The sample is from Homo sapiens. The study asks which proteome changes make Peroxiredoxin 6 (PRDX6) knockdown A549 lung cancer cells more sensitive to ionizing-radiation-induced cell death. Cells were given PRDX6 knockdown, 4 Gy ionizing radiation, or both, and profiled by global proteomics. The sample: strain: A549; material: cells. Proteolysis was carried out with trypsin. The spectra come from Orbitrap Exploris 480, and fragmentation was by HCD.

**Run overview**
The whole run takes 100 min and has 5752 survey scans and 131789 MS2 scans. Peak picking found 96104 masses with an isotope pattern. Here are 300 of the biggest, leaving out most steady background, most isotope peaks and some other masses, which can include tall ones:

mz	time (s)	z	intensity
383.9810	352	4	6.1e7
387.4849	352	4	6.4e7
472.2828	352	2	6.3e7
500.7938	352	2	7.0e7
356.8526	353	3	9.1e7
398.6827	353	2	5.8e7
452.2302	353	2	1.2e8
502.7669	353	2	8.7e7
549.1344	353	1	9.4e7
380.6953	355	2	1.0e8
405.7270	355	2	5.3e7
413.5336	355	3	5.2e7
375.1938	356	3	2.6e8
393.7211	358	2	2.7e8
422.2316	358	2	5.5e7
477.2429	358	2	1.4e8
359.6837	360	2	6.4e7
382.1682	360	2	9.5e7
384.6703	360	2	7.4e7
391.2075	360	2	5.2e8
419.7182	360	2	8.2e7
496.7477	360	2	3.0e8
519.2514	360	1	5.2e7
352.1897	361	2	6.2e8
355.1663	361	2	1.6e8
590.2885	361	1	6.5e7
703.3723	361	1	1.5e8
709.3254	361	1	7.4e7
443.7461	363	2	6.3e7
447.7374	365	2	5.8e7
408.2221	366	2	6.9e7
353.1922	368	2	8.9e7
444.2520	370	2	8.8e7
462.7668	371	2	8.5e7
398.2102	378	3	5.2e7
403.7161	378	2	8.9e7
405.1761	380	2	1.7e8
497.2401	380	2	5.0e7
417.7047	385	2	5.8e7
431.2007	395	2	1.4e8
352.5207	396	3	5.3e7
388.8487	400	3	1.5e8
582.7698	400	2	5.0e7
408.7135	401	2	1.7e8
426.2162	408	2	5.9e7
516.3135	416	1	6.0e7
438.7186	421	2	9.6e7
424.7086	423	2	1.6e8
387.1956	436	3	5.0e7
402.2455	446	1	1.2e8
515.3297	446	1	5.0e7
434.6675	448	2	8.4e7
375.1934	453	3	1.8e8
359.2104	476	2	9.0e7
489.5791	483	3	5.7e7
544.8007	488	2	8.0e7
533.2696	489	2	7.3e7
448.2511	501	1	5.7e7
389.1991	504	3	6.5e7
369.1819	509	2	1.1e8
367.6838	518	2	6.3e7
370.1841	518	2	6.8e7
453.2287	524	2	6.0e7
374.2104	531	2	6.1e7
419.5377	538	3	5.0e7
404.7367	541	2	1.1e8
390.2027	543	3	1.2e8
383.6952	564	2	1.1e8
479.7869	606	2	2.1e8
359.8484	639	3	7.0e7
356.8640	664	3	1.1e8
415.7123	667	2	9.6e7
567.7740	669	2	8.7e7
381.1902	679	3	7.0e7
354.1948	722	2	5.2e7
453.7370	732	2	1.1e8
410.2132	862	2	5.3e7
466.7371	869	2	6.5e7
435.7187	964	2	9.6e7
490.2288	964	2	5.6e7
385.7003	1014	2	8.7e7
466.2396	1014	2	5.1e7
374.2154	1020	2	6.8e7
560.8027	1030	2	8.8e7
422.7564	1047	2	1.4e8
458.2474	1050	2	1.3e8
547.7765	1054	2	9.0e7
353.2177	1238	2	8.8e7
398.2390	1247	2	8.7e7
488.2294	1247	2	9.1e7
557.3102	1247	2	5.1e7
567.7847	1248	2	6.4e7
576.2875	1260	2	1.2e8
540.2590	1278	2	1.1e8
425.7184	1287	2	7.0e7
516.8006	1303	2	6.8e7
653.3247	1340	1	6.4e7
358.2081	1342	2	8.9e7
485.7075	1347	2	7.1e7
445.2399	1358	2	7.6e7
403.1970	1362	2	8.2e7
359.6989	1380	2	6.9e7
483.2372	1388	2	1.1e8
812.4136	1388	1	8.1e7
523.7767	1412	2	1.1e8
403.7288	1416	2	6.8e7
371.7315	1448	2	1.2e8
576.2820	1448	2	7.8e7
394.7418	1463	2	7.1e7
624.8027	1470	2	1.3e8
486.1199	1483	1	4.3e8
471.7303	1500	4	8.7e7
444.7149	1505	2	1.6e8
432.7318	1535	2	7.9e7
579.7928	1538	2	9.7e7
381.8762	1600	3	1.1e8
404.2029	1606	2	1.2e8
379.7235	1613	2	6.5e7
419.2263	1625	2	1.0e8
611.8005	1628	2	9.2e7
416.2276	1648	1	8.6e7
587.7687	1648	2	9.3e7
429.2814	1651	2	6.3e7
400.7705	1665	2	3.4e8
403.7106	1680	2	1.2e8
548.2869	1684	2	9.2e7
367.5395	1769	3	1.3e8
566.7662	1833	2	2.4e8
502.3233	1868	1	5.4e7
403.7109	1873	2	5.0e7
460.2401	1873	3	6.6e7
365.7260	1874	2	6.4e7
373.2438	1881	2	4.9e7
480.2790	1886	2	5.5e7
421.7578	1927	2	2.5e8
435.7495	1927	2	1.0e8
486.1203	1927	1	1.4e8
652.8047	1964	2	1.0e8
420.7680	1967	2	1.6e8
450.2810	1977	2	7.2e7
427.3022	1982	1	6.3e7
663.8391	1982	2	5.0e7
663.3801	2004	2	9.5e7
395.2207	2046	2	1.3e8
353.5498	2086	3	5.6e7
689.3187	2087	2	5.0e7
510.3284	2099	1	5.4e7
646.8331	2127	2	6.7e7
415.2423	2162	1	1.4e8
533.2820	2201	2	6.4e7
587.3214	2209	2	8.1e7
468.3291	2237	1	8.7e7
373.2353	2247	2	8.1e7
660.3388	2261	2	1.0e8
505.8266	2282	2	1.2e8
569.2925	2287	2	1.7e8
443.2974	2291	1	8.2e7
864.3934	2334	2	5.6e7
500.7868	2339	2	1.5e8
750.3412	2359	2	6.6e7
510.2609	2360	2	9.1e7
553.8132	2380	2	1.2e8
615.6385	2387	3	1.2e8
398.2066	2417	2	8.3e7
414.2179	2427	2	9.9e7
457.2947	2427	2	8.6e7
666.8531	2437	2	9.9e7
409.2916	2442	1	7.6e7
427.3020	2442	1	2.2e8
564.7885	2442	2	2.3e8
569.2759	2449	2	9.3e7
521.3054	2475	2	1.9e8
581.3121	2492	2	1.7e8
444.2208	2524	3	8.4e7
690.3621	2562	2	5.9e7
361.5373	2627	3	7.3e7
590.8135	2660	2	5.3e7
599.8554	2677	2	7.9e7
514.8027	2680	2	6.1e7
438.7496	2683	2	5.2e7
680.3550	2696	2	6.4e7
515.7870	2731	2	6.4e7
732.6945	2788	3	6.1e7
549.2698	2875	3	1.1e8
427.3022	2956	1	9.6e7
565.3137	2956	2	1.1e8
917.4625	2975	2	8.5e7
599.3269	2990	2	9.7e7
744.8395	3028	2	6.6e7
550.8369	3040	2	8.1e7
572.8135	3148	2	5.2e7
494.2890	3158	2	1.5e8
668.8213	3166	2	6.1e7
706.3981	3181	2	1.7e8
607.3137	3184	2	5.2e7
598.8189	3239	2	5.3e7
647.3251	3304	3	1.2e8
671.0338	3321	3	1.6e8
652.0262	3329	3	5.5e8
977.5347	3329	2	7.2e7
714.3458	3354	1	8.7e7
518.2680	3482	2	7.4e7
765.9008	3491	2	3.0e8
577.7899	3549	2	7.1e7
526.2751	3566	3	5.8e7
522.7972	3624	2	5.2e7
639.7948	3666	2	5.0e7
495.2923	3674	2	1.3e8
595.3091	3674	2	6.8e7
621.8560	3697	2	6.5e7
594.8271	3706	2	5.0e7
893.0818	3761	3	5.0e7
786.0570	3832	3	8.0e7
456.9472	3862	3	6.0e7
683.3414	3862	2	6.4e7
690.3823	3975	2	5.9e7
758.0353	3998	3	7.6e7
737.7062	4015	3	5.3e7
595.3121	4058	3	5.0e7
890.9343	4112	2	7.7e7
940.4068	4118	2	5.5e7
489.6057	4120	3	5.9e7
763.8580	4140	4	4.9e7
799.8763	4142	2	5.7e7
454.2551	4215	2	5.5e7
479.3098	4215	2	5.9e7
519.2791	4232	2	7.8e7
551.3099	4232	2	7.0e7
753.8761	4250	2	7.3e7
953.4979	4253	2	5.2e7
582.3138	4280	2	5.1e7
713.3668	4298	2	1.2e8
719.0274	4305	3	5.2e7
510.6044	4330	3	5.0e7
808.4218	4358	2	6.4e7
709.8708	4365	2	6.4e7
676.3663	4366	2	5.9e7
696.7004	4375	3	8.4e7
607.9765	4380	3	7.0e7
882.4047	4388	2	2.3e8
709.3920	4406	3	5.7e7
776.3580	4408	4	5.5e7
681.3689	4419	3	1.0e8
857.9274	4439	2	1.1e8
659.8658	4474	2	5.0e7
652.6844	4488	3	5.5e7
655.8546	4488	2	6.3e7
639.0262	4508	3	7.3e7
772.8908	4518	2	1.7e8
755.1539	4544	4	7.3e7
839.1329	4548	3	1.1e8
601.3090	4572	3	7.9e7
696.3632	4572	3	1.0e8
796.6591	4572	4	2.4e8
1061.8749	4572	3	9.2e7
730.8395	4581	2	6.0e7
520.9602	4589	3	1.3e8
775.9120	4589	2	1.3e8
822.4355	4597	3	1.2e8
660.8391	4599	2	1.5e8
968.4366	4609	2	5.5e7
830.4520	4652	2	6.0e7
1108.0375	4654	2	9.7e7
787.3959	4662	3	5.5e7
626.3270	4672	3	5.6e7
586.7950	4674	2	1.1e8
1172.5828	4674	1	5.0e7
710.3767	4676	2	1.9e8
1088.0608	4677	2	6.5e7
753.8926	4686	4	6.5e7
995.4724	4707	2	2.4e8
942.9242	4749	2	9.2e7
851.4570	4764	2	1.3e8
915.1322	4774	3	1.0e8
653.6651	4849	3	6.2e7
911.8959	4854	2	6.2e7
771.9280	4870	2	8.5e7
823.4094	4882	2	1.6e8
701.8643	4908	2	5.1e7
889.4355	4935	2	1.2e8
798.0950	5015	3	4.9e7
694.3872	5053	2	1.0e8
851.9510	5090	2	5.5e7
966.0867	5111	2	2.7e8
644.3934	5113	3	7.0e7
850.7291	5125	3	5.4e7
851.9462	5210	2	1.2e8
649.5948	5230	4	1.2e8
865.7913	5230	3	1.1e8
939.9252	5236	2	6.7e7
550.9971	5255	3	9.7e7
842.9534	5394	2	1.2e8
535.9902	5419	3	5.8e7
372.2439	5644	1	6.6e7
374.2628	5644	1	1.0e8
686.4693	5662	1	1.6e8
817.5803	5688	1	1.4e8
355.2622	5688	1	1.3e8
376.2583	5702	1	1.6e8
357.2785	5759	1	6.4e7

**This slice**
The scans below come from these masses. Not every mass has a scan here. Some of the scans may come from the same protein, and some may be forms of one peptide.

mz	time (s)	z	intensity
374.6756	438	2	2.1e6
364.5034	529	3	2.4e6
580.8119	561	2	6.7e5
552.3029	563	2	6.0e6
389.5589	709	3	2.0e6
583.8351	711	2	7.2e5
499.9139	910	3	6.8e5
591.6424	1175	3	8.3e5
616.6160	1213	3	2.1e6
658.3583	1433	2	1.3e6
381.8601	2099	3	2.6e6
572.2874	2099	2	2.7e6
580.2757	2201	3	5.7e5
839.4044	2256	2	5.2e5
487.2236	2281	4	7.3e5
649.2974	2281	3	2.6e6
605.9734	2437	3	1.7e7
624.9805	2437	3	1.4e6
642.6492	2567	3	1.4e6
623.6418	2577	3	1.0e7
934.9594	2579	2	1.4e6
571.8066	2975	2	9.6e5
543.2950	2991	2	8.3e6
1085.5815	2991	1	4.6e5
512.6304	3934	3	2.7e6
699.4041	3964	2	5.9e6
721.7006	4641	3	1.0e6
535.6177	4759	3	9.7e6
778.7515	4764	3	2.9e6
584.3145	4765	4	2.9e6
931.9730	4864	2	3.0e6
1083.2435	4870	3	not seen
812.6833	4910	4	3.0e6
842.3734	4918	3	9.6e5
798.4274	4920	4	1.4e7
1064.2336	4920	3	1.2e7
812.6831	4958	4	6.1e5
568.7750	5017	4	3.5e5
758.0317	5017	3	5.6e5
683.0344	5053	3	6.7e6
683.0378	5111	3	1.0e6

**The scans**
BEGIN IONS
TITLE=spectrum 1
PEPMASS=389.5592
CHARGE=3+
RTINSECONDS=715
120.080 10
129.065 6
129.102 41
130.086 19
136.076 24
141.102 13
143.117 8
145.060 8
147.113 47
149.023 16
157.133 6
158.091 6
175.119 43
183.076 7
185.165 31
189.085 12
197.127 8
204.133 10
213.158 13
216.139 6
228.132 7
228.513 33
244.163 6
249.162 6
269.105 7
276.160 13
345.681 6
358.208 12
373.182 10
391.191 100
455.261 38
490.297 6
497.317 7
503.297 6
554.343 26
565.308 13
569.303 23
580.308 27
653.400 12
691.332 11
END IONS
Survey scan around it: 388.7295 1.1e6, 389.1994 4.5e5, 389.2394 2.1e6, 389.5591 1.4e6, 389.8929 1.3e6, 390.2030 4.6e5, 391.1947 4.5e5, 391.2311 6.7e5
Proposed peptides:
- SGQQIVGPPRK, probability 0.99
Assigned peaks: 129.102 = y1-H2O; 130.086 = y1-NH3; 145.060 = b2; 147.113 = y1; 249.162 = y4^2; 497.317 = y4; 503.297 = y9-NH3^2; 554.343 = y5; 653.400 = y6

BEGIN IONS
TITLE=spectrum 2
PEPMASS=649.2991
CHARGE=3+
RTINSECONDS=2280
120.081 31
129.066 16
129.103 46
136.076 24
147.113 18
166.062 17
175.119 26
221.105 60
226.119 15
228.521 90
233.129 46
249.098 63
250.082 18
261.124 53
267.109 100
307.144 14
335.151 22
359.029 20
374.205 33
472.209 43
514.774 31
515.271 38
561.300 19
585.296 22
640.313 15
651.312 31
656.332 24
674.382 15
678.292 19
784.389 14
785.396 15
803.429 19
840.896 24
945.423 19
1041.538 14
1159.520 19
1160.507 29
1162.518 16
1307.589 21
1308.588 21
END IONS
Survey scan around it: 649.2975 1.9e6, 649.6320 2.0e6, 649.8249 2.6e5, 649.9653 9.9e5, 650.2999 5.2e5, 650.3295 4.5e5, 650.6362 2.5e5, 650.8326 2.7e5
Proposed peptides:
- EHPYLFSQC[+57.0215]QAIHC[+57.0215]R, probability 0.99
Assigned peaks: 120.081 = imm(F); 136.076 = imm(Y); 175.119 = y1; 249.098 = b2-H2O; 267.109 = b2; 335.151 = y2; 472.209 = y3; 585.296 = y4; 640.313 = b5; 656.332 = y5; 784.389 = y6; 1159.520 = y9; 1162.518 = b9

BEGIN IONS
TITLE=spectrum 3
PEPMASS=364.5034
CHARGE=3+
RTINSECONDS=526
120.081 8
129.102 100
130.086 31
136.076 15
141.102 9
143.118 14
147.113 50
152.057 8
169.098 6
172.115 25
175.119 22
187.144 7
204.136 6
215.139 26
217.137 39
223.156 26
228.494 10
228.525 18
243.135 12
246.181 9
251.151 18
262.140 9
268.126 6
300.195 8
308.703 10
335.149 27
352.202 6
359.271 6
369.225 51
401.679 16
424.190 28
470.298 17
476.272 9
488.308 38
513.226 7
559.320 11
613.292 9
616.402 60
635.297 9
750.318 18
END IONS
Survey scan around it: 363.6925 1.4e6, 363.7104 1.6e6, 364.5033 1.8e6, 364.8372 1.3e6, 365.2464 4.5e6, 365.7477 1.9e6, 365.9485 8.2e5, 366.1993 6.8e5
Proposed peptides:
- MLPDK[+57.0215]DC[+57.0215]R, probability 0.50
- MLPDKD[+57.0215]C[+57.0215]R, probability 0.20
Assigned peaks, assuming the first: 175.119 = y1; 217.137 = a2; 335.149 = y2; 424.190 = y6^2; 635.297 = y4; 750.318 = y5

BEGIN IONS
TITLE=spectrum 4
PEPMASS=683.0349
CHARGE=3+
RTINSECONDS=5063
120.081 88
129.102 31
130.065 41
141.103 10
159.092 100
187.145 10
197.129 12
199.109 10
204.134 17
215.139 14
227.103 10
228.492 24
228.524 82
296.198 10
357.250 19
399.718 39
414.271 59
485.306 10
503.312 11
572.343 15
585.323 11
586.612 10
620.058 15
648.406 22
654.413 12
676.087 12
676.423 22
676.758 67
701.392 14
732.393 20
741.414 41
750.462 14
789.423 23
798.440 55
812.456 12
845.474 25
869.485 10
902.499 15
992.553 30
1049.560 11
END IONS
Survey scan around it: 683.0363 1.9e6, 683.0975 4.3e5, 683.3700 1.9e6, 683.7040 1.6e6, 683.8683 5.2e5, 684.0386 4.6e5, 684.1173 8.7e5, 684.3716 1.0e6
Proposed peptides: unknown

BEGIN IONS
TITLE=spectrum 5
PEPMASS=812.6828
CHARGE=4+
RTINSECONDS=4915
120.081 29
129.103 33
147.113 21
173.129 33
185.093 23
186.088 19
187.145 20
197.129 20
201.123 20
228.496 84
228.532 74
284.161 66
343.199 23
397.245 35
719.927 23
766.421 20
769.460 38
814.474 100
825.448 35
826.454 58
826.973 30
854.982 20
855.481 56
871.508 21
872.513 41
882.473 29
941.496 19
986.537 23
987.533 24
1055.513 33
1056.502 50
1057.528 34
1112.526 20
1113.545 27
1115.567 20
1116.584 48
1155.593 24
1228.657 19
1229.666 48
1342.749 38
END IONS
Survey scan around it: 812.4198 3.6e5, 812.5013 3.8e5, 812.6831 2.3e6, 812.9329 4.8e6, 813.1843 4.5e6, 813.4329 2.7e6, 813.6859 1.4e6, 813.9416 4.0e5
Proposed peptides: no peptide assigned

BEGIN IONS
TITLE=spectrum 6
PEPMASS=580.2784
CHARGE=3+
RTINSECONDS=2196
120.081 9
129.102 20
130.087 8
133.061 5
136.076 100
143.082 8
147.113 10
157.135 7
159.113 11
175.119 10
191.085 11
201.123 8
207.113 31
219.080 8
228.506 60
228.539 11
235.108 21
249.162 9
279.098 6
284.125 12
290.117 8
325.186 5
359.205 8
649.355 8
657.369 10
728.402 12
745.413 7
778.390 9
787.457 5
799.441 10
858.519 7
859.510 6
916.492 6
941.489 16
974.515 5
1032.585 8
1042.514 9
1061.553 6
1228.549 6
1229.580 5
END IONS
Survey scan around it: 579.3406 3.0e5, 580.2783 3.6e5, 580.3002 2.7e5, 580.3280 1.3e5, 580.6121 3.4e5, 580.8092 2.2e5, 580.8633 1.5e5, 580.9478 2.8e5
Proposed peptides:
- YALYDATYETK[+57.0215]ESK, probability 0.25
- YALYDATYETKE[+57.0215]SK, probability 0.10
Assigned peaks, assuming the first: 129.102 = y1-H2O; 130.087 = y1-NH3; 136.076 = imm(Y); 147.113 = y1; 207.113 = a2; 235.108 = b2; 325.186 = y5^2; 649.355 = y5; 778.390 = y6; 1042.514 = y8; 1228.549 = y10

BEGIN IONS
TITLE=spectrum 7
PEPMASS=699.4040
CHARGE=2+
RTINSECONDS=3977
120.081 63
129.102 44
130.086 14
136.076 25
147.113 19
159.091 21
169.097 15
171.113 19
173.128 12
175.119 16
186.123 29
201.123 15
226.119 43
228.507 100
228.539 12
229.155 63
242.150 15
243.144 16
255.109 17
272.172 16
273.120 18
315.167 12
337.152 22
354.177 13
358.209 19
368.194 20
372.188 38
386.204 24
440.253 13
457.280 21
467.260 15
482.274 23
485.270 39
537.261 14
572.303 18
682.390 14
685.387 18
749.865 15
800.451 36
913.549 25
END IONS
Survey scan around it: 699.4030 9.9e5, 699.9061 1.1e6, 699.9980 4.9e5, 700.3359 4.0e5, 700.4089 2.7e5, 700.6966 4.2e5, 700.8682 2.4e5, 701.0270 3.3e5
Proposed peptides:
- LGGSAVISLEGK[+57.0215]PL, probability 0.55
- LGGSAVISLE[+57.0215]GKPL, probability 0.20
Assigned peaks, assuming the first: 171.113 = b2; 229.155 = y2; 273.120 = GGSA internal; 315.167 = b4; 354.177 = EGK[+57.0215]-H2O internal; 358.209 = a5; 368.194 = b5-H2O; 372.188 = EGK[+57.0215] internal; 386.204 = b5; 457.280 = a6; 467.260 = b6-H2O; 485.270 = b6; 685.387 = b8; 800.451 = y7

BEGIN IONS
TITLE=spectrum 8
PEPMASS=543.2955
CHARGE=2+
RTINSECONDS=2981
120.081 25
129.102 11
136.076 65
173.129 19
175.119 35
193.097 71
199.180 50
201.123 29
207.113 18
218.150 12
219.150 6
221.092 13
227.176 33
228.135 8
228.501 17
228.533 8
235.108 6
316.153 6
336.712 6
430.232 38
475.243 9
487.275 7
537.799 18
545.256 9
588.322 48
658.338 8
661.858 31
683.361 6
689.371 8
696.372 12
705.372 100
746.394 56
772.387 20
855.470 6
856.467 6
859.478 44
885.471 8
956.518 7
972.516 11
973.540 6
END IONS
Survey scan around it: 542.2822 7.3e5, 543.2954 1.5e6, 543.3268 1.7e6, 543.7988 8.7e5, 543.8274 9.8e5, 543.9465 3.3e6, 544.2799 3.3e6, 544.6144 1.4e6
Proposed peptides:
- LSLNIDPDAK, probability 0.99
Assigned peaks: 129.102 = y1-H2O; 173.129 = a2; 201.123 = b2; 218.150 = y2; 316.153 = y3-NH3; 430.232 = y4; 545.256 = y5; 658.338 = y6; 772.387 = y7; 885.471 = y8; 972.516 = y9

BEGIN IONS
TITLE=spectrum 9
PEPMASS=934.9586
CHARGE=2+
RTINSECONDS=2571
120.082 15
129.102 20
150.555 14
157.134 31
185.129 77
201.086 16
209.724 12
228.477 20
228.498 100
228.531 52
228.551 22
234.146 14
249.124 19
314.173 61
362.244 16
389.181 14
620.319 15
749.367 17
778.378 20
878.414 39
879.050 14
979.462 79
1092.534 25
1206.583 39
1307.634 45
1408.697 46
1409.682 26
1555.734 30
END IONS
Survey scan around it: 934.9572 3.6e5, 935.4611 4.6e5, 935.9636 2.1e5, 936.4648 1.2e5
Proposed peptides:
- IAEFTTNLTEEEEKSK, probability 0.99
Assigned peaks: 120.082 = imm(F); 129.102 = y1-H2O; 157.134 = a2; 185.129 = b2; 201.086 = AE internal; 234.146 = y2; 249.124 = FT internal; 314.173 = b3; 362.244 = y3; 620.319 = y5; 749.367 = y6; 778.378 = y13^2; 878.414 = y7; 979.462 = y8; 1092.534 = y9; 1206.583 = y10; 1307.634 = y11; 1408.697 = y12; 1555.734 = y13

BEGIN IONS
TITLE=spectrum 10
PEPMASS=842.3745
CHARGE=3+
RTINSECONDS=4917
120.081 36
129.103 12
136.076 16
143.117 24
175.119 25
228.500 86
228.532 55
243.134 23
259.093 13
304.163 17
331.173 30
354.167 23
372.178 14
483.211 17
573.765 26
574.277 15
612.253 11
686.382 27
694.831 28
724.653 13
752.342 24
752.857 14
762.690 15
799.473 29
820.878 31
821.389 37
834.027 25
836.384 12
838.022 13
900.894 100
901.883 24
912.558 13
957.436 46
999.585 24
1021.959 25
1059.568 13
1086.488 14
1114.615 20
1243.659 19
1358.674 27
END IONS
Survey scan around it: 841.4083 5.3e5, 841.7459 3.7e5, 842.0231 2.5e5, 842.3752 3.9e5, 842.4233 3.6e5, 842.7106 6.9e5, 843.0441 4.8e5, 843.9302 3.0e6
Proposed peptides:
- [-17.0265]-QELEEIC[+57.0215]HDLEARVEEEEER, probability 0.99
Assigned peaks: 175.119 = y1; 304.163 = y2; 354.167 = b3; 372.178 = ELE internal; 483.211 = b4; 573.765 = y9^2; 612.253 = b5; 694.831 = y11^2; 724.653 = y17^3; 752.342 = y12^2; 820.878 = y13^2; 836.384 = parent-H2O^3; 900.894 = y14^2; 957.436 = y15^2; 1021.959 = y16^2; 1086.488 = y17^2

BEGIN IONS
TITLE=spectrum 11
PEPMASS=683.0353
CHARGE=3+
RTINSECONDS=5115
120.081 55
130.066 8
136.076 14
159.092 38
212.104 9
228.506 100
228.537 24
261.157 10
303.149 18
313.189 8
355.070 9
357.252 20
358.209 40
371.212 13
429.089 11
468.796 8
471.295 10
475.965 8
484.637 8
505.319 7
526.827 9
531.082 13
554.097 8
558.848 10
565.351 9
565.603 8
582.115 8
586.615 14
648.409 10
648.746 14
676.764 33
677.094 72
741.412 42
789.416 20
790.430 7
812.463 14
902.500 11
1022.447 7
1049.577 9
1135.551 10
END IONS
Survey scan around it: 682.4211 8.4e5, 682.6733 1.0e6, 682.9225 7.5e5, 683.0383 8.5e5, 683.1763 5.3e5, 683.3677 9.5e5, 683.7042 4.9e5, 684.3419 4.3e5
Proposed peptides:
- K[+57.0215]EDLVFIFWAPESAPLK, probability 0.25
- KED[+57.0215]LVFIFWAPESAPLK, probability 0.05
- KE[+57.0215]DLVFIFWAPESAPLK, probability 0.05
Assigned peaks, assuming the first: 120.081 = imm(F); 159.092 = imm(W); 357.252 = y3; 371.212 = y7^2; 741.412 = y7; 789.416 = b6; 812.463 = y8; 902.500 = b7; 1049.577 = b8

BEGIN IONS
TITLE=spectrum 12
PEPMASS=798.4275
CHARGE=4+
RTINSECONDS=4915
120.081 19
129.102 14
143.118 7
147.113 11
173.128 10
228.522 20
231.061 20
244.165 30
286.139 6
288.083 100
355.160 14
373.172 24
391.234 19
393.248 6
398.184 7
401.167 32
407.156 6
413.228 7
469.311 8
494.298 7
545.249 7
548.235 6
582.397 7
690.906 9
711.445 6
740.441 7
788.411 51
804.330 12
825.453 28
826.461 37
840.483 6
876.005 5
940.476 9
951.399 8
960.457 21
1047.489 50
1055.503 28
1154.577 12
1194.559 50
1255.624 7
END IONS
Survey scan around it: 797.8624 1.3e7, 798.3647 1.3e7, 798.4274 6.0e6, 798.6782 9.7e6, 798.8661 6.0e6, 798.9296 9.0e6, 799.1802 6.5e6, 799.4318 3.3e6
Proposed peptides:
- KNIILEEGKEILVGDVGQTVDDPYATFVK, probability 0.99
Assigned peaks: 120.081 = imm(F); 129.102 = y1-H2O; 147.113 = y1; 393.248 = y3; 413.228 = y7^2; 469.311 = b4; 494.298 = y4; 582.397 = b5; 690.906 = b12^2; 711.445 = b6; 740.441 = b13^2; 825.453 = y7; 826.461 = b15^2; 840.483 = b7; 876.005 = b16^2; 940.476 = y8; 1055.503 = y9; 1154.577 = y10; 1255.624 = y11

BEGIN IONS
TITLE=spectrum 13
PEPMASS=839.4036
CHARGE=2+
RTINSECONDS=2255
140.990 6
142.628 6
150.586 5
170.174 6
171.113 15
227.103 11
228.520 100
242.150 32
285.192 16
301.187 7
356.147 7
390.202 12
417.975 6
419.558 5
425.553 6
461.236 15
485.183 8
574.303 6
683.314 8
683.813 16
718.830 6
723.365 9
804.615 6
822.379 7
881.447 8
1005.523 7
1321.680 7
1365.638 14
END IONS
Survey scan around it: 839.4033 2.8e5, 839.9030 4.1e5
Proposed peptides:
- LGAAPEEESAYVAGE[+57.0215]K, probability 0.35
Assigned peaks: 171.113 = b2; 242.150 = b3; 356.147 = PEE internal; 390.202 = y3; 461.236 = y4; 683.314 = y12^2; 718.830 = y13^2; 723.365 = y6; 881.447 = y8; 1365.638 = y12

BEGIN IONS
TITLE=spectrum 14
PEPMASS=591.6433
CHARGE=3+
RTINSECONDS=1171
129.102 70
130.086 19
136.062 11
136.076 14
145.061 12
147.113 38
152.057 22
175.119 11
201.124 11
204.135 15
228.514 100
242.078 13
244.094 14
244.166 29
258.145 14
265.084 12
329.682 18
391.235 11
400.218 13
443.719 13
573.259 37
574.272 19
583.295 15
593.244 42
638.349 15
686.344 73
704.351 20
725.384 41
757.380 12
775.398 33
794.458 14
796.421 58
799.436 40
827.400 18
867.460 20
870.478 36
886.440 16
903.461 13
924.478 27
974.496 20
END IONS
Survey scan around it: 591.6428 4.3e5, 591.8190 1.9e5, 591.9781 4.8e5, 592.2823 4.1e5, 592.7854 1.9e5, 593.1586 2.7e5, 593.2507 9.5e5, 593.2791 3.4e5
Proposed peptides:
- ASREEILAQAK[+57.0215]ENEK, probability 0.50
- ASREEILAQAKE[+57.0215]NEK, probability 0.20
Assigned peaks, assuming the first: 129.102 = y1-H2O; 130.086 = y1-NH3; 147.113 = y1; 258.145 = y2-H2O; 400.218 = b7^2; 443.719 = y7-NH3^2; 573.259 = b5; 686.344 = b6; 704.351 = y5; 757.380 = y6-H2O; 775.398 = y6; 799.436 = b7; 870.478 = b8; 886.440 = y7-NH3; 903.461 = y7; 974.496 = y8

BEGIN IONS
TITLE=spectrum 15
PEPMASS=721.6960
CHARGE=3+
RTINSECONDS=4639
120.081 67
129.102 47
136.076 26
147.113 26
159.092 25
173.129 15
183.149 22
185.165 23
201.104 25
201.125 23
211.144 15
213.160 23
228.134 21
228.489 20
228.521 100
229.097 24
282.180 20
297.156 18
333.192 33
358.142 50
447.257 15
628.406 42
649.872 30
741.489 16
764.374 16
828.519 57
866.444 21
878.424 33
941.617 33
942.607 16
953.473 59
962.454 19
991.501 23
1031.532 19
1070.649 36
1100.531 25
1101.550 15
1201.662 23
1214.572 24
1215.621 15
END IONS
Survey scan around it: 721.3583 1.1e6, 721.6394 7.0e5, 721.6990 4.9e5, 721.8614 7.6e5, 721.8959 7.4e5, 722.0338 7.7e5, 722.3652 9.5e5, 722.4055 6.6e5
Proposed peptides:
- EAVEKEFEPLLNWMK[+57.0215]DK, probability 0.25
- EAVEKEFEPLLNWMKD[+57.0215]K, probability 0.10
Assigned peaks, assuming the first: 120.081 = imm(F); 129.102 = y1-H2O; 147.113 = y1; 159.092 = imm(W); 447.257 = y3; 764.374 = y5; 878.424 = y6; 962.454 = b8; 991.501 = y7; 1201.662 = y9

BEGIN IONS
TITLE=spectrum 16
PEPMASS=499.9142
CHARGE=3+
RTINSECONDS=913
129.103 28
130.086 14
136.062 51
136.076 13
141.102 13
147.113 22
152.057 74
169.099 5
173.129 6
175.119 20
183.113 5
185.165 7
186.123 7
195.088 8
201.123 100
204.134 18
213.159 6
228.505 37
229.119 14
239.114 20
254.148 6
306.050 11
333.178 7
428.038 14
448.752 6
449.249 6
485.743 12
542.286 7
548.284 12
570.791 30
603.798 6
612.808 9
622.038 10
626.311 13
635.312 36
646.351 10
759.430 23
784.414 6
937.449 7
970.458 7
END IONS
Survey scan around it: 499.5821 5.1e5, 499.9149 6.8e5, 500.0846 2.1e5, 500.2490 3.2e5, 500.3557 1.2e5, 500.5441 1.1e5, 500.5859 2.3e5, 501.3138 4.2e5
Proposed peptides:
- DLEGLSQRHEE[+57.0215]K, probability 0.65
- DLEGLSQRH[+57.0215]EEK, probability 0.05
Assigned peaks, assuming the first: 129.103 = y1-H2O; 130.086 = y1-NH3; 147.113 = y1; 201.123 = a2; 229.119 = b2; 333.178 = y2; 485.743 = y7^2; 542.286 = y8^2; 570.791 = y9^2; 626.311 = y10-H2O^2; 635.312 = y10^2; 970.458 = y7

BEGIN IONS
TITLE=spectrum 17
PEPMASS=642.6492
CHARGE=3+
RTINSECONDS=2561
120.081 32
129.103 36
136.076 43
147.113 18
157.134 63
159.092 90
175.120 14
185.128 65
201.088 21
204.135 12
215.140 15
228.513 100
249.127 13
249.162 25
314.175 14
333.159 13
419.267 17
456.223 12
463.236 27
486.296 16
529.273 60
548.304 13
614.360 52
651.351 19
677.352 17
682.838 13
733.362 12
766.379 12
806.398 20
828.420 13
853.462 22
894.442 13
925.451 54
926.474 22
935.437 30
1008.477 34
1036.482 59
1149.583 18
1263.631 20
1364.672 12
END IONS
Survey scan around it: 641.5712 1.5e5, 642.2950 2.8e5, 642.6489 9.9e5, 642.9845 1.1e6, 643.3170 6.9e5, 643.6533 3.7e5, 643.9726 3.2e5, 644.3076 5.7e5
Compared with scan 9, the neutral mass is about 57.02 Da heavier. Recurring here: scan 9's b2 and b3. Shifted by that mass: that scan's y3 to 419.267, y5 to 677.352, y6 to 806.398, y7 to 935.437, y8 to 1036.482.
Proposed peptides:
- IAEFTTNLTEEEEK[+57.0215]SK, probability 0.70
Assigned peaks: 120.081 = imm(F); 129.103 = y1-H2O; 147.113 = y1; 157.134 = a2; 185.128 = b2; 314.175 = b3; 419.267 = y3; 548.304 = y4; 677.352 = y5; 682.838 = y11^2; 733.362 = y12^2; 806.398 = y6; 935.437 = y7; 1036.482 = y8; 1149.583 = y9; 1263.631 = y10; 1364.672 = y11

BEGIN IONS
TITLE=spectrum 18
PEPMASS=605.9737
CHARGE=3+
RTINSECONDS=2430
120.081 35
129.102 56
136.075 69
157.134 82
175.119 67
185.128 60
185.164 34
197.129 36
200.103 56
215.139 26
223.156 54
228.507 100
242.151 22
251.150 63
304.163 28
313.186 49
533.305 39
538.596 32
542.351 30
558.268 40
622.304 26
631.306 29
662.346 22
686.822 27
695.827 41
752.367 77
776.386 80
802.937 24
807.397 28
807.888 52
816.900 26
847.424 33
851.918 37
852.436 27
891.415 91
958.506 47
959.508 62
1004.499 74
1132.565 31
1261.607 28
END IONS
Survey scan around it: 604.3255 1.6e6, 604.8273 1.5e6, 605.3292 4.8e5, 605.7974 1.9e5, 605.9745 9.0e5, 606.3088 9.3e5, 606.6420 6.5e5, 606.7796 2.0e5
Proposed peptides:
- IAQLEEQLDNETKER, probability 0.99
Assigned peaks: 157.134 = a2; 175.119 = y1; 185.128 = b2; 200.103 = AQ internal; 242.151 = QL internal; 304.163 = y2; 313.186 = b3; 533.305 = y4; 558.268 = y9-NH3^2; 622.304 = y10-H2O^2; 631.306 = y10^2; 662.346 = y5; 686.822 = y11-H2O^2; 695.827 = y11^2; 752.367 = y12^2; 776.386 = y6; 807.397 = y13-H2O^2; 807.888 = y13-NH3^2; 851.918 = y14^2; 891.415 = y7; 1004.499 = y8; 1132.565 = y9; 1261.607 = y10

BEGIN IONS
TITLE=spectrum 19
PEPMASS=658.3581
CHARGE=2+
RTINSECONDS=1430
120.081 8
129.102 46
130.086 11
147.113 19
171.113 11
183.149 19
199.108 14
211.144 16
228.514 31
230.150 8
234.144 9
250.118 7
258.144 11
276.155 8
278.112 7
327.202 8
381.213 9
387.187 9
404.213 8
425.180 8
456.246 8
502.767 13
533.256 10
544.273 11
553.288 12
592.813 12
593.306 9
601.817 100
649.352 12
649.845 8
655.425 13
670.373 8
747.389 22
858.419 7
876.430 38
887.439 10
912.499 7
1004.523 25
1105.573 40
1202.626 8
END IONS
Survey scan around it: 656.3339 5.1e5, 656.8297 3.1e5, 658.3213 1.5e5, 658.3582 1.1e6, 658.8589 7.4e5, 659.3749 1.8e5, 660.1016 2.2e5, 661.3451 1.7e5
Proposed peptides:
- LPTKETIEQEK, probability 0.99
Assigned peaks: 129.102 = y1-H2O; 130.086 = y1-NH3; 147.113 = y1; 171.113 = PT-CO internal; 183.149 = a2; 199.108 = PT internal; 211.144 = b2; 230.150 = TK internal; 258.144 = y2-H2O; 276.155 = y2; 327.202 = PTK internal; 387.187 = y3-NH3; 404.213 = y3; 456.246 = PTKE internal; 502.767 = y8^2; 533.256 = y4; 553.288 = y9^2; 592.813 = y10-H2O^2; 593.306 = y10-NH3^2; 601.817 = y10^2; 649.352 = parent-H2O^2; 649.845 = parent-NH3^2; 670.373 = b6; 747.389 = y6; 858.419 = y7-H2O; 876.430 = y7; 912.499 = b8; 1004.523 = y8; 1105.573 = y9; 1202.626 = y10

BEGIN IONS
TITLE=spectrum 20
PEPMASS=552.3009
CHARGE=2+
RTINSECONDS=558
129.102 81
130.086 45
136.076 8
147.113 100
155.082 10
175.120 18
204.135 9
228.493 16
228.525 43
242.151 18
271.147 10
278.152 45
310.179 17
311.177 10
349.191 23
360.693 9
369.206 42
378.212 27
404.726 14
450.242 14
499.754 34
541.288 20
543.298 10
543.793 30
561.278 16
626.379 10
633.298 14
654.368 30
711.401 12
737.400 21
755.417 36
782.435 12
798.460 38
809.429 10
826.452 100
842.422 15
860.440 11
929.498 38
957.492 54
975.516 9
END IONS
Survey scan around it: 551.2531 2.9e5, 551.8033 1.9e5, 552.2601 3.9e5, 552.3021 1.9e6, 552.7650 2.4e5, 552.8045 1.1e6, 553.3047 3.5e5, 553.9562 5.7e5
Proposed peptides:
- RQQQLTAMK, probability 0.98
Assigned peaks: 129.102 = y1-H2O; 130.086 = y1-NH3; 147.113 = y1; 242.151 = QL internal; 271.147 = b4^2; 278.152 = y2; 349.191 = y3; 369.206 = b6-H2O^2; 378.212 = b6^2; 404.726 = b7-H2O^2; 450.242 = y4; 541.288 = b4; 543.298 = parent-H2O^2; 543.793 = parent-NH3^2; 654.368 = b5; 737.400 = b6-H2O; 755.417 = b6; 798.460 = a7; 809.429 = b7-NH3; 826.452 = b7; 929.498 = y8-H2O; 957.492 = b8

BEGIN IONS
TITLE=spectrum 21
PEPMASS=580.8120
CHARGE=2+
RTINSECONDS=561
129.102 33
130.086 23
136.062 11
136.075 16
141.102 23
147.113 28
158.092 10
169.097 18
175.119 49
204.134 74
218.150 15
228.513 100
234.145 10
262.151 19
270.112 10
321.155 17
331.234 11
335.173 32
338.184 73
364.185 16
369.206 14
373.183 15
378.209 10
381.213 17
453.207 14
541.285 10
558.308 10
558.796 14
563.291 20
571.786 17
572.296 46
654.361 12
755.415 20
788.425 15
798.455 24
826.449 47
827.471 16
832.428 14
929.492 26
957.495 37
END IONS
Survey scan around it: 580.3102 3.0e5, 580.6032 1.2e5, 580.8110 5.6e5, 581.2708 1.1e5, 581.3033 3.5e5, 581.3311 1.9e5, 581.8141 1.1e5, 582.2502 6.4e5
Compared with scan 20, the neutral mass is about 57.02 Da heavier. Recurring here: scan 20's b4, b5, b6, b6^2, b7 and y1. Shifted by that mass: scan 20's y2 to 335.173.
Proposed peptides:
- RQQQLTAM[+57.0215]K, probability 0.70
Assigned peaks: 129.102 = y1-H2O; 130.086 = y1-NH3; 147.113 = y1; 335.173 = y2; 369.206 = b6-H2O^2; 378.209 = b6^2; 541.285 = b4; 572.296 = parent-NH3^2; 654.361 = b5; 755.415 = b6; 798.455 = a7; 826.449 = b7

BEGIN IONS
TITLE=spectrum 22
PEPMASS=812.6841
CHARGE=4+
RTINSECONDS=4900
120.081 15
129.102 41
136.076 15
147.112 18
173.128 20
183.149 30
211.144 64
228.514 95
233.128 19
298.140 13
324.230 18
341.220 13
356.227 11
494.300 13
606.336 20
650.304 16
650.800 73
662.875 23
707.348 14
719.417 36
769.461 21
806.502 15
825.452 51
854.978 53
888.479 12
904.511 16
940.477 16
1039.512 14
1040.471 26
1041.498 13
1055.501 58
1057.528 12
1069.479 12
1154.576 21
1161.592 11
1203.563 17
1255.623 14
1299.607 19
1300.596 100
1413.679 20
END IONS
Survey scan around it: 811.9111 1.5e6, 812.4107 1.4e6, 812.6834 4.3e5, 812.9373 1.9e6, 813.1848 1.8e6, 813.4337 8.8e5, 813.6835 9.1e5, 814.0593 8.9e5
Proposed peptides:
- KNIILEEGK[+57.0215]EILVGDVGQTVDDPYATFVK, probability 0.15
- KNIILE[+57.0215]EGKEILVGDVGQTVDDPYATFVK, probability 0.05
- KNIILEE[+57.0215]GKEILVGDVGQTVDDPYATFVK, probability 0.05
- KNIILEEGKE[+57.0215]ILVGDVGQTVDDPYATFVK, probability 0.05
Assigned peaks, assuming the first: 120.081 = imm(F); 129.102 = y1-H2O; 136.076 = imm(Y); 147.112 = y1; 341.220 = NII internal; 356.227 = b3; 494.300 = y4; 606.336 = b10^2; 662.875 = b11^2; 719.417 = b12^2; 825.452 = y7; 854.978 = b15^2; 904.511 = b16^2; 940.477 = y8; 1055.501 = y9; 1154.576 = y10; 1255.623 = y11

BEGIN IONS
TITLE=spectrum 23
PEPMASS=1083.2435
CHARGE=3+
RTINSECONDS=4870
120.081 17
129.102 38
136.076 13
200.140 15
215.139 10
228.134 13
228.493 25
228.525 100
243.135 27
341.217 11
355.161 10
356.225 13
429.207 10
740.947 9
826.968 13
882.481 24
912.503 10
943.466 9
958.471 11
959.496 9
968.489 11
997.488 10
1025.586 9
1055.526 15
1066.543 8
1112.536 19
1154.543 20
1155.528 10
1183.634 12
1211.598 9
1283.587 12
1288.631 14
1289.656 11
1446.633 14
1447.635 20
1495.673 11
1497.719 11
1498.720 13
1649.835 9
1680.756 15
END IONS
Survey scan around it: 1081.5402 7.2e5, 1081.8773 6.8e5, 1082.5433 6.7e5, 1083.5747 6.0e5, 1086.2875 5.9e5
Proposed peptides: no confident match

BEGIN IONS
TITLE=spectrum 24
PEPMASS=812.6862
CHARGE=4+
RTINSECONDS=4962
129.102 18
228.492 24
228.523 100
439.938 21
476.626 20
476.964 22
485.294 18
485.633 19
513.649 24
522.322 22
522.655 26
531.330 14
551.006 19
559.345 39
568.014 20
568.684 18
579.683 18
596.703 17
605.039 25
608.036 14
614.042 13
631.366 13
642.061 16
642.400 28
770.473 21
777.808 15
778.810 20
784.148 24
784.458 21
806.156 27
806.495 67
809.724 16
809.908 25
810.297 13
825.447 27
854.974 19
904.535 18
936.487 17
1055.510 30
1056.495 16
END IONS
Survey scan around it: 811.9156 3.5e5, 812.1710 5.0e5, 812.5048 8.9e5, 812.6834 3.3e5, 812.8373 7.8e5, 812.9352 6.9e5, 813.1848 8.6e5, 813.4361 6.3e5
Proposed peptides: unknown

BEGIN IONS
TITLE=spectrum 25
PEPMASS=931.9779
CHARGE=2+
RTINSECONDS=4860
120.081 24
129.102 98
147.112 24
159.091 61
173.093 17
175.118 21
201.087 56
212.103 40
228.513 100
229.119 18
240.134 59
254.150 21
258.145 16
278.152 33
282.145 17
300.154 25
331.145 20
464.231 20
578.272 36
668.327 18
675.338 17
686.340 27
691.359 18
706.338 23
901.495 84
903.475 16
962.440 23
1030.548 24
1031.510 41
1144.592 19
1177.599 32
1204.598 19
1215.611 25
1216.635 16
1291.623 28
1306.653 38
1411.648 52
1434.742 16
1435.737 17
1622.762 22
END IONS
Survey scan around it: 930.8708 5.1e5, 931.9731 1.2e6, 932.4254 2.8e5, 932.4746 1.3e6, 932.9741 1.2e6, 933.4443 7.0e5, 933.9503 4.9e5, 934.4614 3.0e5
Proposed peptides:
- EAVEKEFEPLLNWMK, probability 0.90
Assigned peaks: 120.081 = imm(F); 129.102 = y1-H2O; 147.112 = y1; 159.091 = imm(W); 173.093 = a2; 201.087 = b2; 229.119 = VE internal; 240.134 = EK-H2O internal; 258.145 = EK internal; 278.152 = y2; 282.145 = b3-H2O; 300.154 = b3; 464.231 = y3; 578.272 = y4; 668.327 = b6-H2O; 686.340 = b6; 691.359 = y5; 901.495 = y7; 962.440 = b8; 1030.548 = y8; 1177.599 = y9; 1306.653 = y10; 1434.742 = y11; 1435.737 = y11 13C

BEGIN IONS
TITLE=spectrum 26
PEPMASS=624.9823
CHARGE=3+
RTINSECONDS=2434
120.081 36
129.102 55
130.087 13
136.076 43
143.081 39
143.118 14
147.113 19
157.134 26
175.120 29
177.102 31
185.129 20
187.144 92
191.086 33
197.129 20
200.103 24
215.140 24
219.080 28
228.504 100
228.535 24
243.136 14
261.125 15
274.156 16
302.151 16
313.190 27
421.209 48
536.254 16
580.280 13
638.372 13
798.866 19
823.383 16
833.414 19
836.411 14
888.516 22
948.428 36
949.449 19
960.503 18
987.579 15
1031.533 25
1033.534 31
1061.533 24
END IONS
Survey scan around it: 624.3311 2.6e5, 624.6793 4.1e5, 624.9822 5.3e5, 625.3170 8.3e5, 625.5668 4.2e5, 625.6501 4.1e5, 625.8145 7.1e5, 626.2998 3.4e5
Proposed peptides:
- IAQLEEQLDNETK[+57.0215]ER, probability 0.20
- IAQLEEQLDNE[+57.0215]TKER, probability 0.10
- IAQLEEQLDNETKE[+57.0215]R, probability 0.10
Assigned peaks, assuming the first: 157.134 = a2; 175.120 = y1; 185.129 = b2; 313.190 = b3; 833.414 = y6; 836.411 = y13-NH3^2; 948.428 = y7; 1061.533 = y8

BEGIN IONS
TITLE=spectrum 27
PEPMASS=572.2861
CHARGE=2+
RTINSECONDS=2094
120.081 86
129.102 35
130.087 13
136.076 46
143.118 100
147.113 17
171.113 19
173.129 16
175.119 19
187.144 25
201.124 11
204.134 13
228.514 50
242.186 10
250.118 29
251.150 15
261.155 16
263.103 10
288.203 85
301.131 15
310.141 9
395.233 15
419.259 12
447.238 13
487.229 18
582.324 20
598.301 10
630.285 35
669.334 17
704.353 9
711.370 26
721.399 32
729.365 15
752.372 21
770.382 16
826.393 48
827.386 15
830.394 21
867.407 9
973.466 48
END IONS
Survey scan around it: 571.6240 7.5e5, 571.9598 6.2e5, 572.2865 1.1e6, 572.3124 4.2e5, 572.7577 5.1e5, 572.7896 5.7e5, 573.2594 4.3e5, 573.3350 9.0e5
Proposed peptides:
- GLFDEYGSKK, probability 0.99
Assigned peaks: 120.081 = imm(F); 129.102 = y1-H2O; 130.087 = y1-NH3; 136.076 = imm(Y); 143.118 = a2; 147.113 = y1; 171.113 = b2; 263.103 = FD internal; 419.259 = y4; 487.229 = y8^2; 582.324 = y5; 711.370 = y6; 826.393 = y7; 973.466 = y8
Apparently also in the isolation window: HLSPYATLTVGDSSHK [z=3] - 251.150 = b2; 598.301 = b5; 630.285 = y6; 669.334 = b6; 770.382 = b7; 830.394 = y8

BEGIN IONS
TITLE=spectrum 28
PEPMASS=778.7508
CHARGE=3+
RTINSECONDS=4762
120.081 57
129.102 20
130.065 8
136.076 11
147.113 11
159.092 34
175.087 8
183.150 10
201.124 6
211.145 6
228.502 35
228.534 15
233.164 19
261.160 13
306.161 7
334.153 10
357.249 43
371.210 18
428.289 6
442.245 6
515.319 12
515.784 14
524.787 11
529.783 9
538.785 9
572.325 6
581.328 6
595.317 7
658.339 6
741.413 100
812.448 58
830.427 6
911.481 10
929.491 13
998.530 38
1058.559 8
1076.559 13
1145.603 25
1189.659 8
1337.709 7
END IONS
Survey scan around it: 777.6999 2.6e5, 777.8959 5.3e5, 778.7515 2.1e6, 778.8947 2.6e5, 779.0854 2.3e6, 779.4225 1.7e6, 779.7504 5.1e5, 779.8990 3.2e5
Proposed peptides:
- ESKKEDLVFIFWAPESAPLK, probability 0.99
Assigned peaks: 120.081 = imm(F); 129.102 = y1-H2O; 147.113 = y1; 159.092 = imm(W); 183.150 = PL-CO internal; 211.145 = PL internal; 233.164 = FI-CO internal; 261.160 = FI internal; 306.161 = FW-CO internal; 334.153 = FW internal; 357.249 = y3; 371.210 = y7^2; 428.289 = y4; 515.319 = y5; 529.783 = b9-H2O^2; 538.785 = b9^2; 595.317 = b10^2; 741.413 = y7; 812.448 = y8; 830.427 = b7; 911.481 = b8-H2O; 929.491 = b8; 998.530 = y9; 1058.559 = b9-H2O; 1076.559 = b9; 1145.603 = y10; 1189.659 = b10

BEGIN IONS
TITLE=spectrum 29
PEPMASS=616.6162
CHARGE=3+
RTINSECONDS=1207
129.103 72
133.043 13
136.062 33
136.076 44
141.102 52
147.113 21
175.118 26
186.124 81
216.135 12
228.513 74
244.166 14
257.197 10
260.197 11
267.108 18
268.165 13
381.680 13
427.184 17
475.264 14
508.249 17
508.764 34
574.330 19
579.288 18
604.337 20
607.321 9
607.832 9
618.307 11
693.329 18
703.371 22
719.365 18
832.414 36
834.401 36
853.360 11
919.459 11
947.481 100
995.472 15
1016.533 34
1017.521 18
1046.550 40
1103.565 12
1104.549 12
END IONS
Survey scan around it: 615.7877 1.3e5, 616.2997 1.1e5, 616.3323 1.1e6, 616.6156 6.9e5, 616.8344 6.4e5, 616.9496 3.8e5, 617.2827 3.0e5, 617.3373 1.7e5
Proposed peptides:
- HELQANC[+57.0215]YEEVK[+57.0215]DR, probability 0.50
- HELQANC[+57.0215]YEEVKD[+57.0215]R, probability 0.20
Assigned peaks, assuming the first: 133.043 = imm(C(cam)); 136.076 = imm(Y); 175.118 = y1; 267.108 = b2; 427.184 = b7^2; 475.264 = y3; 508.249 = b4; 574.330 = y4; 579.288 = b5; 693.329 = b6; 703.371 = y5; 832.414 = y6; 853.360 = b7; 995.472 = y7

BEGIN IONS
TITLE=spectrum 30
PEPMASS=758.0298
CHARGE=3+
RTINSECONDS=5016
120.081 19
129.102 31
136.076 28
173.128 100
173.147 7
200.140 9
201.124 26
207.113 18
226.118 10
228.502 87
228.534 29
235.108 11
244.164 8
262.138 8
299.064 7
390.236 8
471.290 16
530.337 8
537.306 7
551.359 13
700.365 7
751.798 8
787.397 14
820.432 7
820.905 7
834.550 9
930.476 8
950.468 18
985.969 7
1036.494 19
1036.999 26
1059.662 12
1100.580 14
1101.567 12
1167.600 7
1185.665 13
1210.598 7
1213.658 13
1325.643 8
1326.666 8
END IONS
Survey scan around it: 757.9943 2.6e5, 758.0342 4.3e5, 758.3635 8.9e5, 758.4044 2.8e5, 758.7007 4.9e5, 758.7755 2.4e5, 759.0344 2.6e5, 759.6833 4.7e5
Proposed peptides:
- SITTDDWKDFLYSYFKDK, probability 0.99
Assigned peaks: 120.081 = imm(F); 129.102 = y1-H2O; 136.076 = imm(Y); 173.128 = a2; 201.124 = b2; 262.138 = y2; 390.236 = y3; 537.306 = y4; 700.365 = y5; 787.397 = y6; 950.468 = y7; 985.969 = y15^2; 1036.494 = y16^2; 1036.999 = y16^2 13C; 1210.598 = y9; 1325.643 = y10
Apparently also in the isolation window: RPLEATFDLGIPQAVLPPLPK [z=3] - 244.164 = y2; 551.359 = y5; 834.550 = y8; 930.476 = b8; 1059.662 = y10; 1100.580 = b10; 1213.658 = b11

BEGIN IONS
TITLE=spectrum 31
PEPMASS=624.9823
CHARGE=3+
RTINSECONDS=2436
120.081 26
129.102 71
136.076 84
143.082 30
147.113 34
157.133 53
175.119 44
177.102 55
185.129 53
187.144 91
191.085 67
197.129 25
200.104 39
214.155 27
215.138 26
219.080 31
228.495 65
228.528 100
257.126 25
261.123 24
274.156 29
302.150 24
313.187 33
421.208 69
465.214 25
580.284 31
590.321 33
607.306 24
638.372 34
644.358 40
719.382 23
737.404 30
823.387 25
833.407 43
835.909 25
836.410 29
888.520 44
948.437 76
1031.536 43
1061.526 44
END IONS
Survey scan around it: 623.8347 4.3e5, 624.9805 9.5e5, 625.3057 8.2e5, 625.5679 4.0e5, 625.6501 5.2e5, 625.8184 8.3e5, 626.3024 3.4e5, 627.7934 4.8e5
Relative to scan 18, the neutral mass is about 57.03 Da heavier. Shared peaks include scan 18's b2, b3 and y1. Shifted by that mass: scan 18's y4 to 590.321, y5 to 719.382, y6 to 833.407, y7 to 948.437, y8 to 1061.526.
Proposed peptides:
- IAQLEEQLDNETK[+57.0215]ER, probability 0.55
- IAQLEEQLDNETKE[+57.0215]R, probability 0.20
Assigned peaks, assuming the first: 157.133 = a2; 175.119 = y1; 185.129 = b2; 313.187 = b3; 590.321 = y4; 719.382 = y5; 833.407 = y6; 835.909 = y13-H2O^2; 836.410 = y13-H2O^2 13C; 948.437 = y7; 1061.526 = y8

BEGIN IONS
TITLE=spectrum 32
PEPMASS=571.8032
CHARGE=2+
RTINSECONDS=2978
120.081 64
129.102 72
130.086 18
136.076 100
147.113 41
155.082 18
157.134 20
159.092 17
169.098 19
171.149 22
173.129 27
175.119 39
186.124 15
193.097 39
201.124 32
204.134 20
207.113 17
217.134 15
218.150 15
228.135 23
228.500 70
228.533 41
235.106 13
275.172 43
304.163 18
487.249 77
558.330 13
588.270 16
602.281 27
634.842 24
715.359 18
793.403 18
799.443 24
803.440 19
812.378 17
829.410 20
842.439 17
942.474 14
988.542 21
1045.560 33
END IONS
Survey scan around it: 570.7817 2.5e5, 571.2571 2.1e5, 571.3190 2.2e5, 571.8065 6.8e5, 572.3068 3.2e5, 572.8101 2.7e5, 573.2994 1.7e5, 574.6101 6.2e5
Against scan 8, the neutral mass is about 57.02 Da heavier. Shared peaks include scan 8's b2 and y2. Shifted by that mass: that scan's y4 to 487.249, y5 to 602.281, y6 to 715.359, y7 to 829.410, y8 to 942.474.
Proposed peptides:
- LSLNIDPD[+57.0215]AK, probability 0.70
Assigned peaks: 129.102 = y1-H2O; 130.086 = y1-NH3; 147.113 = y1; 173.129 = a2; 201.124 = b2; 218.150 = y2; 487.249 = y4; 602.281 = y5; 715.359 = y6; 812.378 = y7-NH3; 829.410 = y7; 942.474 = y8

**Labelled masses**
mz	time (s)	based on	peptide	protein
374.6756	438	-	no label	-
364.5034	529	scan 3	MLPDK[+57.0215]DC[+57.0215]R (uncertain)	CFL1, if the peptide is right
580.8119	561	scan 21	RQQQLTAM[+57.0215]K (uncertain)	MYH9 (or a close relative), if the peptide is right
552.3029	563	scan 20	RQQQLTAMK	MYH9 (or a close relative)
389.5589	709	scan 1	SGQQIVGPPRK	NSFL1C
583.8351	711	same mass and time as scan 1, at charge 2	SGQQIVGPPRK	NSFL1C
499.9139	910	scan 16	DLEGLSQRHEE[+57.0215]K (uncertain)	MYH9, if the peptide is right
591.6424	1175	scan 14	ASREEILAQAK[+57.0215]ENEK (uncertain)	MYH9, if the peptide is right
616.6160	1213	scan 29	HELQANC[+57.0215]YEEVK[+57.0215]DR (uncertain)	CFL1, if the peptide is right
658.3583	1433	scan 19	LPTKETIEQEK	TMSB10
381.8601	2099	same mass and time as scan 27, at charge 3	GLFDEYGSKK	HSP90B1 (or a close relative)
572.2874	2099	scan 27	GLFDEYGSKK	HSP90B1 (or a close relative)
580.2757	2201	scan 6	YALYDATYETK[+57.0215]ESK (only a guess)	CFL1 (or a close relative), if the peptide is right
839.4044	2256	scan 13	LGAAPEEESAYVAGE[+57.0215]K (only a guess)	NSFL1C, if the peptide is right
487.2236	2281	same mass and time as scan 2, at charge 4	EHPYLFSQC[+57.0215]QAIHC[+57.0215]R	LTA4H
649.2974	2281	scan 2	EHPYLFSQC[+57.0215]QAIHC[+57.0215]R	LTA4H
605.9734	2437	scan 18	IAQLEEQLDNETKER	MYH9
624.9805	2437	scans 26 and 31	IAQLEEQLDNETK[+57.0215]ER (uncertain)	MYH9, if the peptide is right
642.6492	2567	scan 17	IAEFTTNLTEEEEK[+57.0215]SK (uncertain)	MYH9, if the peptide is right
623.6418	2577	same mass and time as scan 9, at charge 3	IAEFTTNLTEEEEKSK	MYH9
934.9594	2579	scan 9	IAEFTTNLTEEEEKSK	MYH9
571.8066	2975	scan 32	LSLNIDPD[+57.0215]AK (uncertain)	HSP90B1, if the peptide is right
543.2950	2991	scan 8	LSLNIDPDAK	HSP90B1
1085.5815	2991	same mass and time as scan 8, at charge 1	LSLNIDPDAK	HSP90B1
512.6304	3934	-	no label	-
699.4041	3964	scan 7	LGGSAVISLEGK[+57.0215]PL (uncertain)	CFL1, if the peptide is right
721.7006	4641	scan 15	EAVEKEFEPLLNWMK[+57.0215]DK (only a guess)	HSP90B1, if the peptide is right
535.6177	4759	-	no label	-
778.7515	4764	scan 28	ESKKEDLVFIFWAPESAPLK	CFL1 (or a close relative)
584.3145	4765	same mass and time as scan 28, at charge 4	ESKKEDLVFIFWAPESAPLK	CFL1 (or a close relative)
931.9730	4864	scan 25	EAVEKEFEPLLNWMK	HSP90B1
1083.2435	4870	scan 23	no label	-
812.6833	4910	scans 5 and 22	KNIILEEGK[+57.0215]EILVGDVGQTVDDPYATFVK (only a guess)	CFL1, if the peptide is right
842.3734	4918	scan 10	[-17.0265]-QELEEIC[+57.0215]HDLEARVEEEEER	MYH9
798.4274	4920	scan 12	KNIILEEGKEILVGDVGQTVDDPYATFVK	CFL1
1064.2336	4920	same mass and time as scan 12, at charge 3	KNIILEEGKEILVGDVGQTVDDPYATFVK	CFL1
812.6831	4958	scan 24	no label	-
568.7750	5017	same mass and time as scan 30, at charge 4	SITTDDWKDFLYSYFKDK	LTA4H
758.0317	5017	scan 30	SITTDDWKDFLYSYFKDK	LTA4H
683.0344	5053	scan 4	no label	-
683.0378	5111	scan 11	K[+57.0215]EDLVFIFWAPESAPLK (only a guess)	CFL1 (or a close relative), if the peptide is right

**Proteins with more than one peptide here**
- Scans 2 and 30: 2 peptides of Leukotriene A-4 hydrolase (LTA4H, P09960). These scans cover residues 128-142 and 419-436 of its 611 residues.
- Scans 8, 25 and 27: 3 peptides of Endoplasmin (HSP90B1, P14625). These scans cover residues 396-405, 609-623 and 745-754 of its 803 residues. 1 of the peptides could also come from a close relative. Scans 15 and 32 may belong here too.
- Scans 9, 10, 18 and 20: 4 peptides of Myosin-9 (MYH9, P35579). These scans cover residues 802-810, 911-930, 1001-1016 and 1816-1830 of its 1960 residues. 1 of the peptides could also come from a close relative. Scans 14, 16, 17, 21, 26 and 31 may belong here too.
- Scans 12 and 28: 2 peptides of Cofilin-1 (CFL1, P23528). These scans cover residues 45-73 and 93-112 of its 166 residues. 1 of the peptides could also come from a close relative. Scans 3, 6, 7, 11, 22 and 29 may belong here too.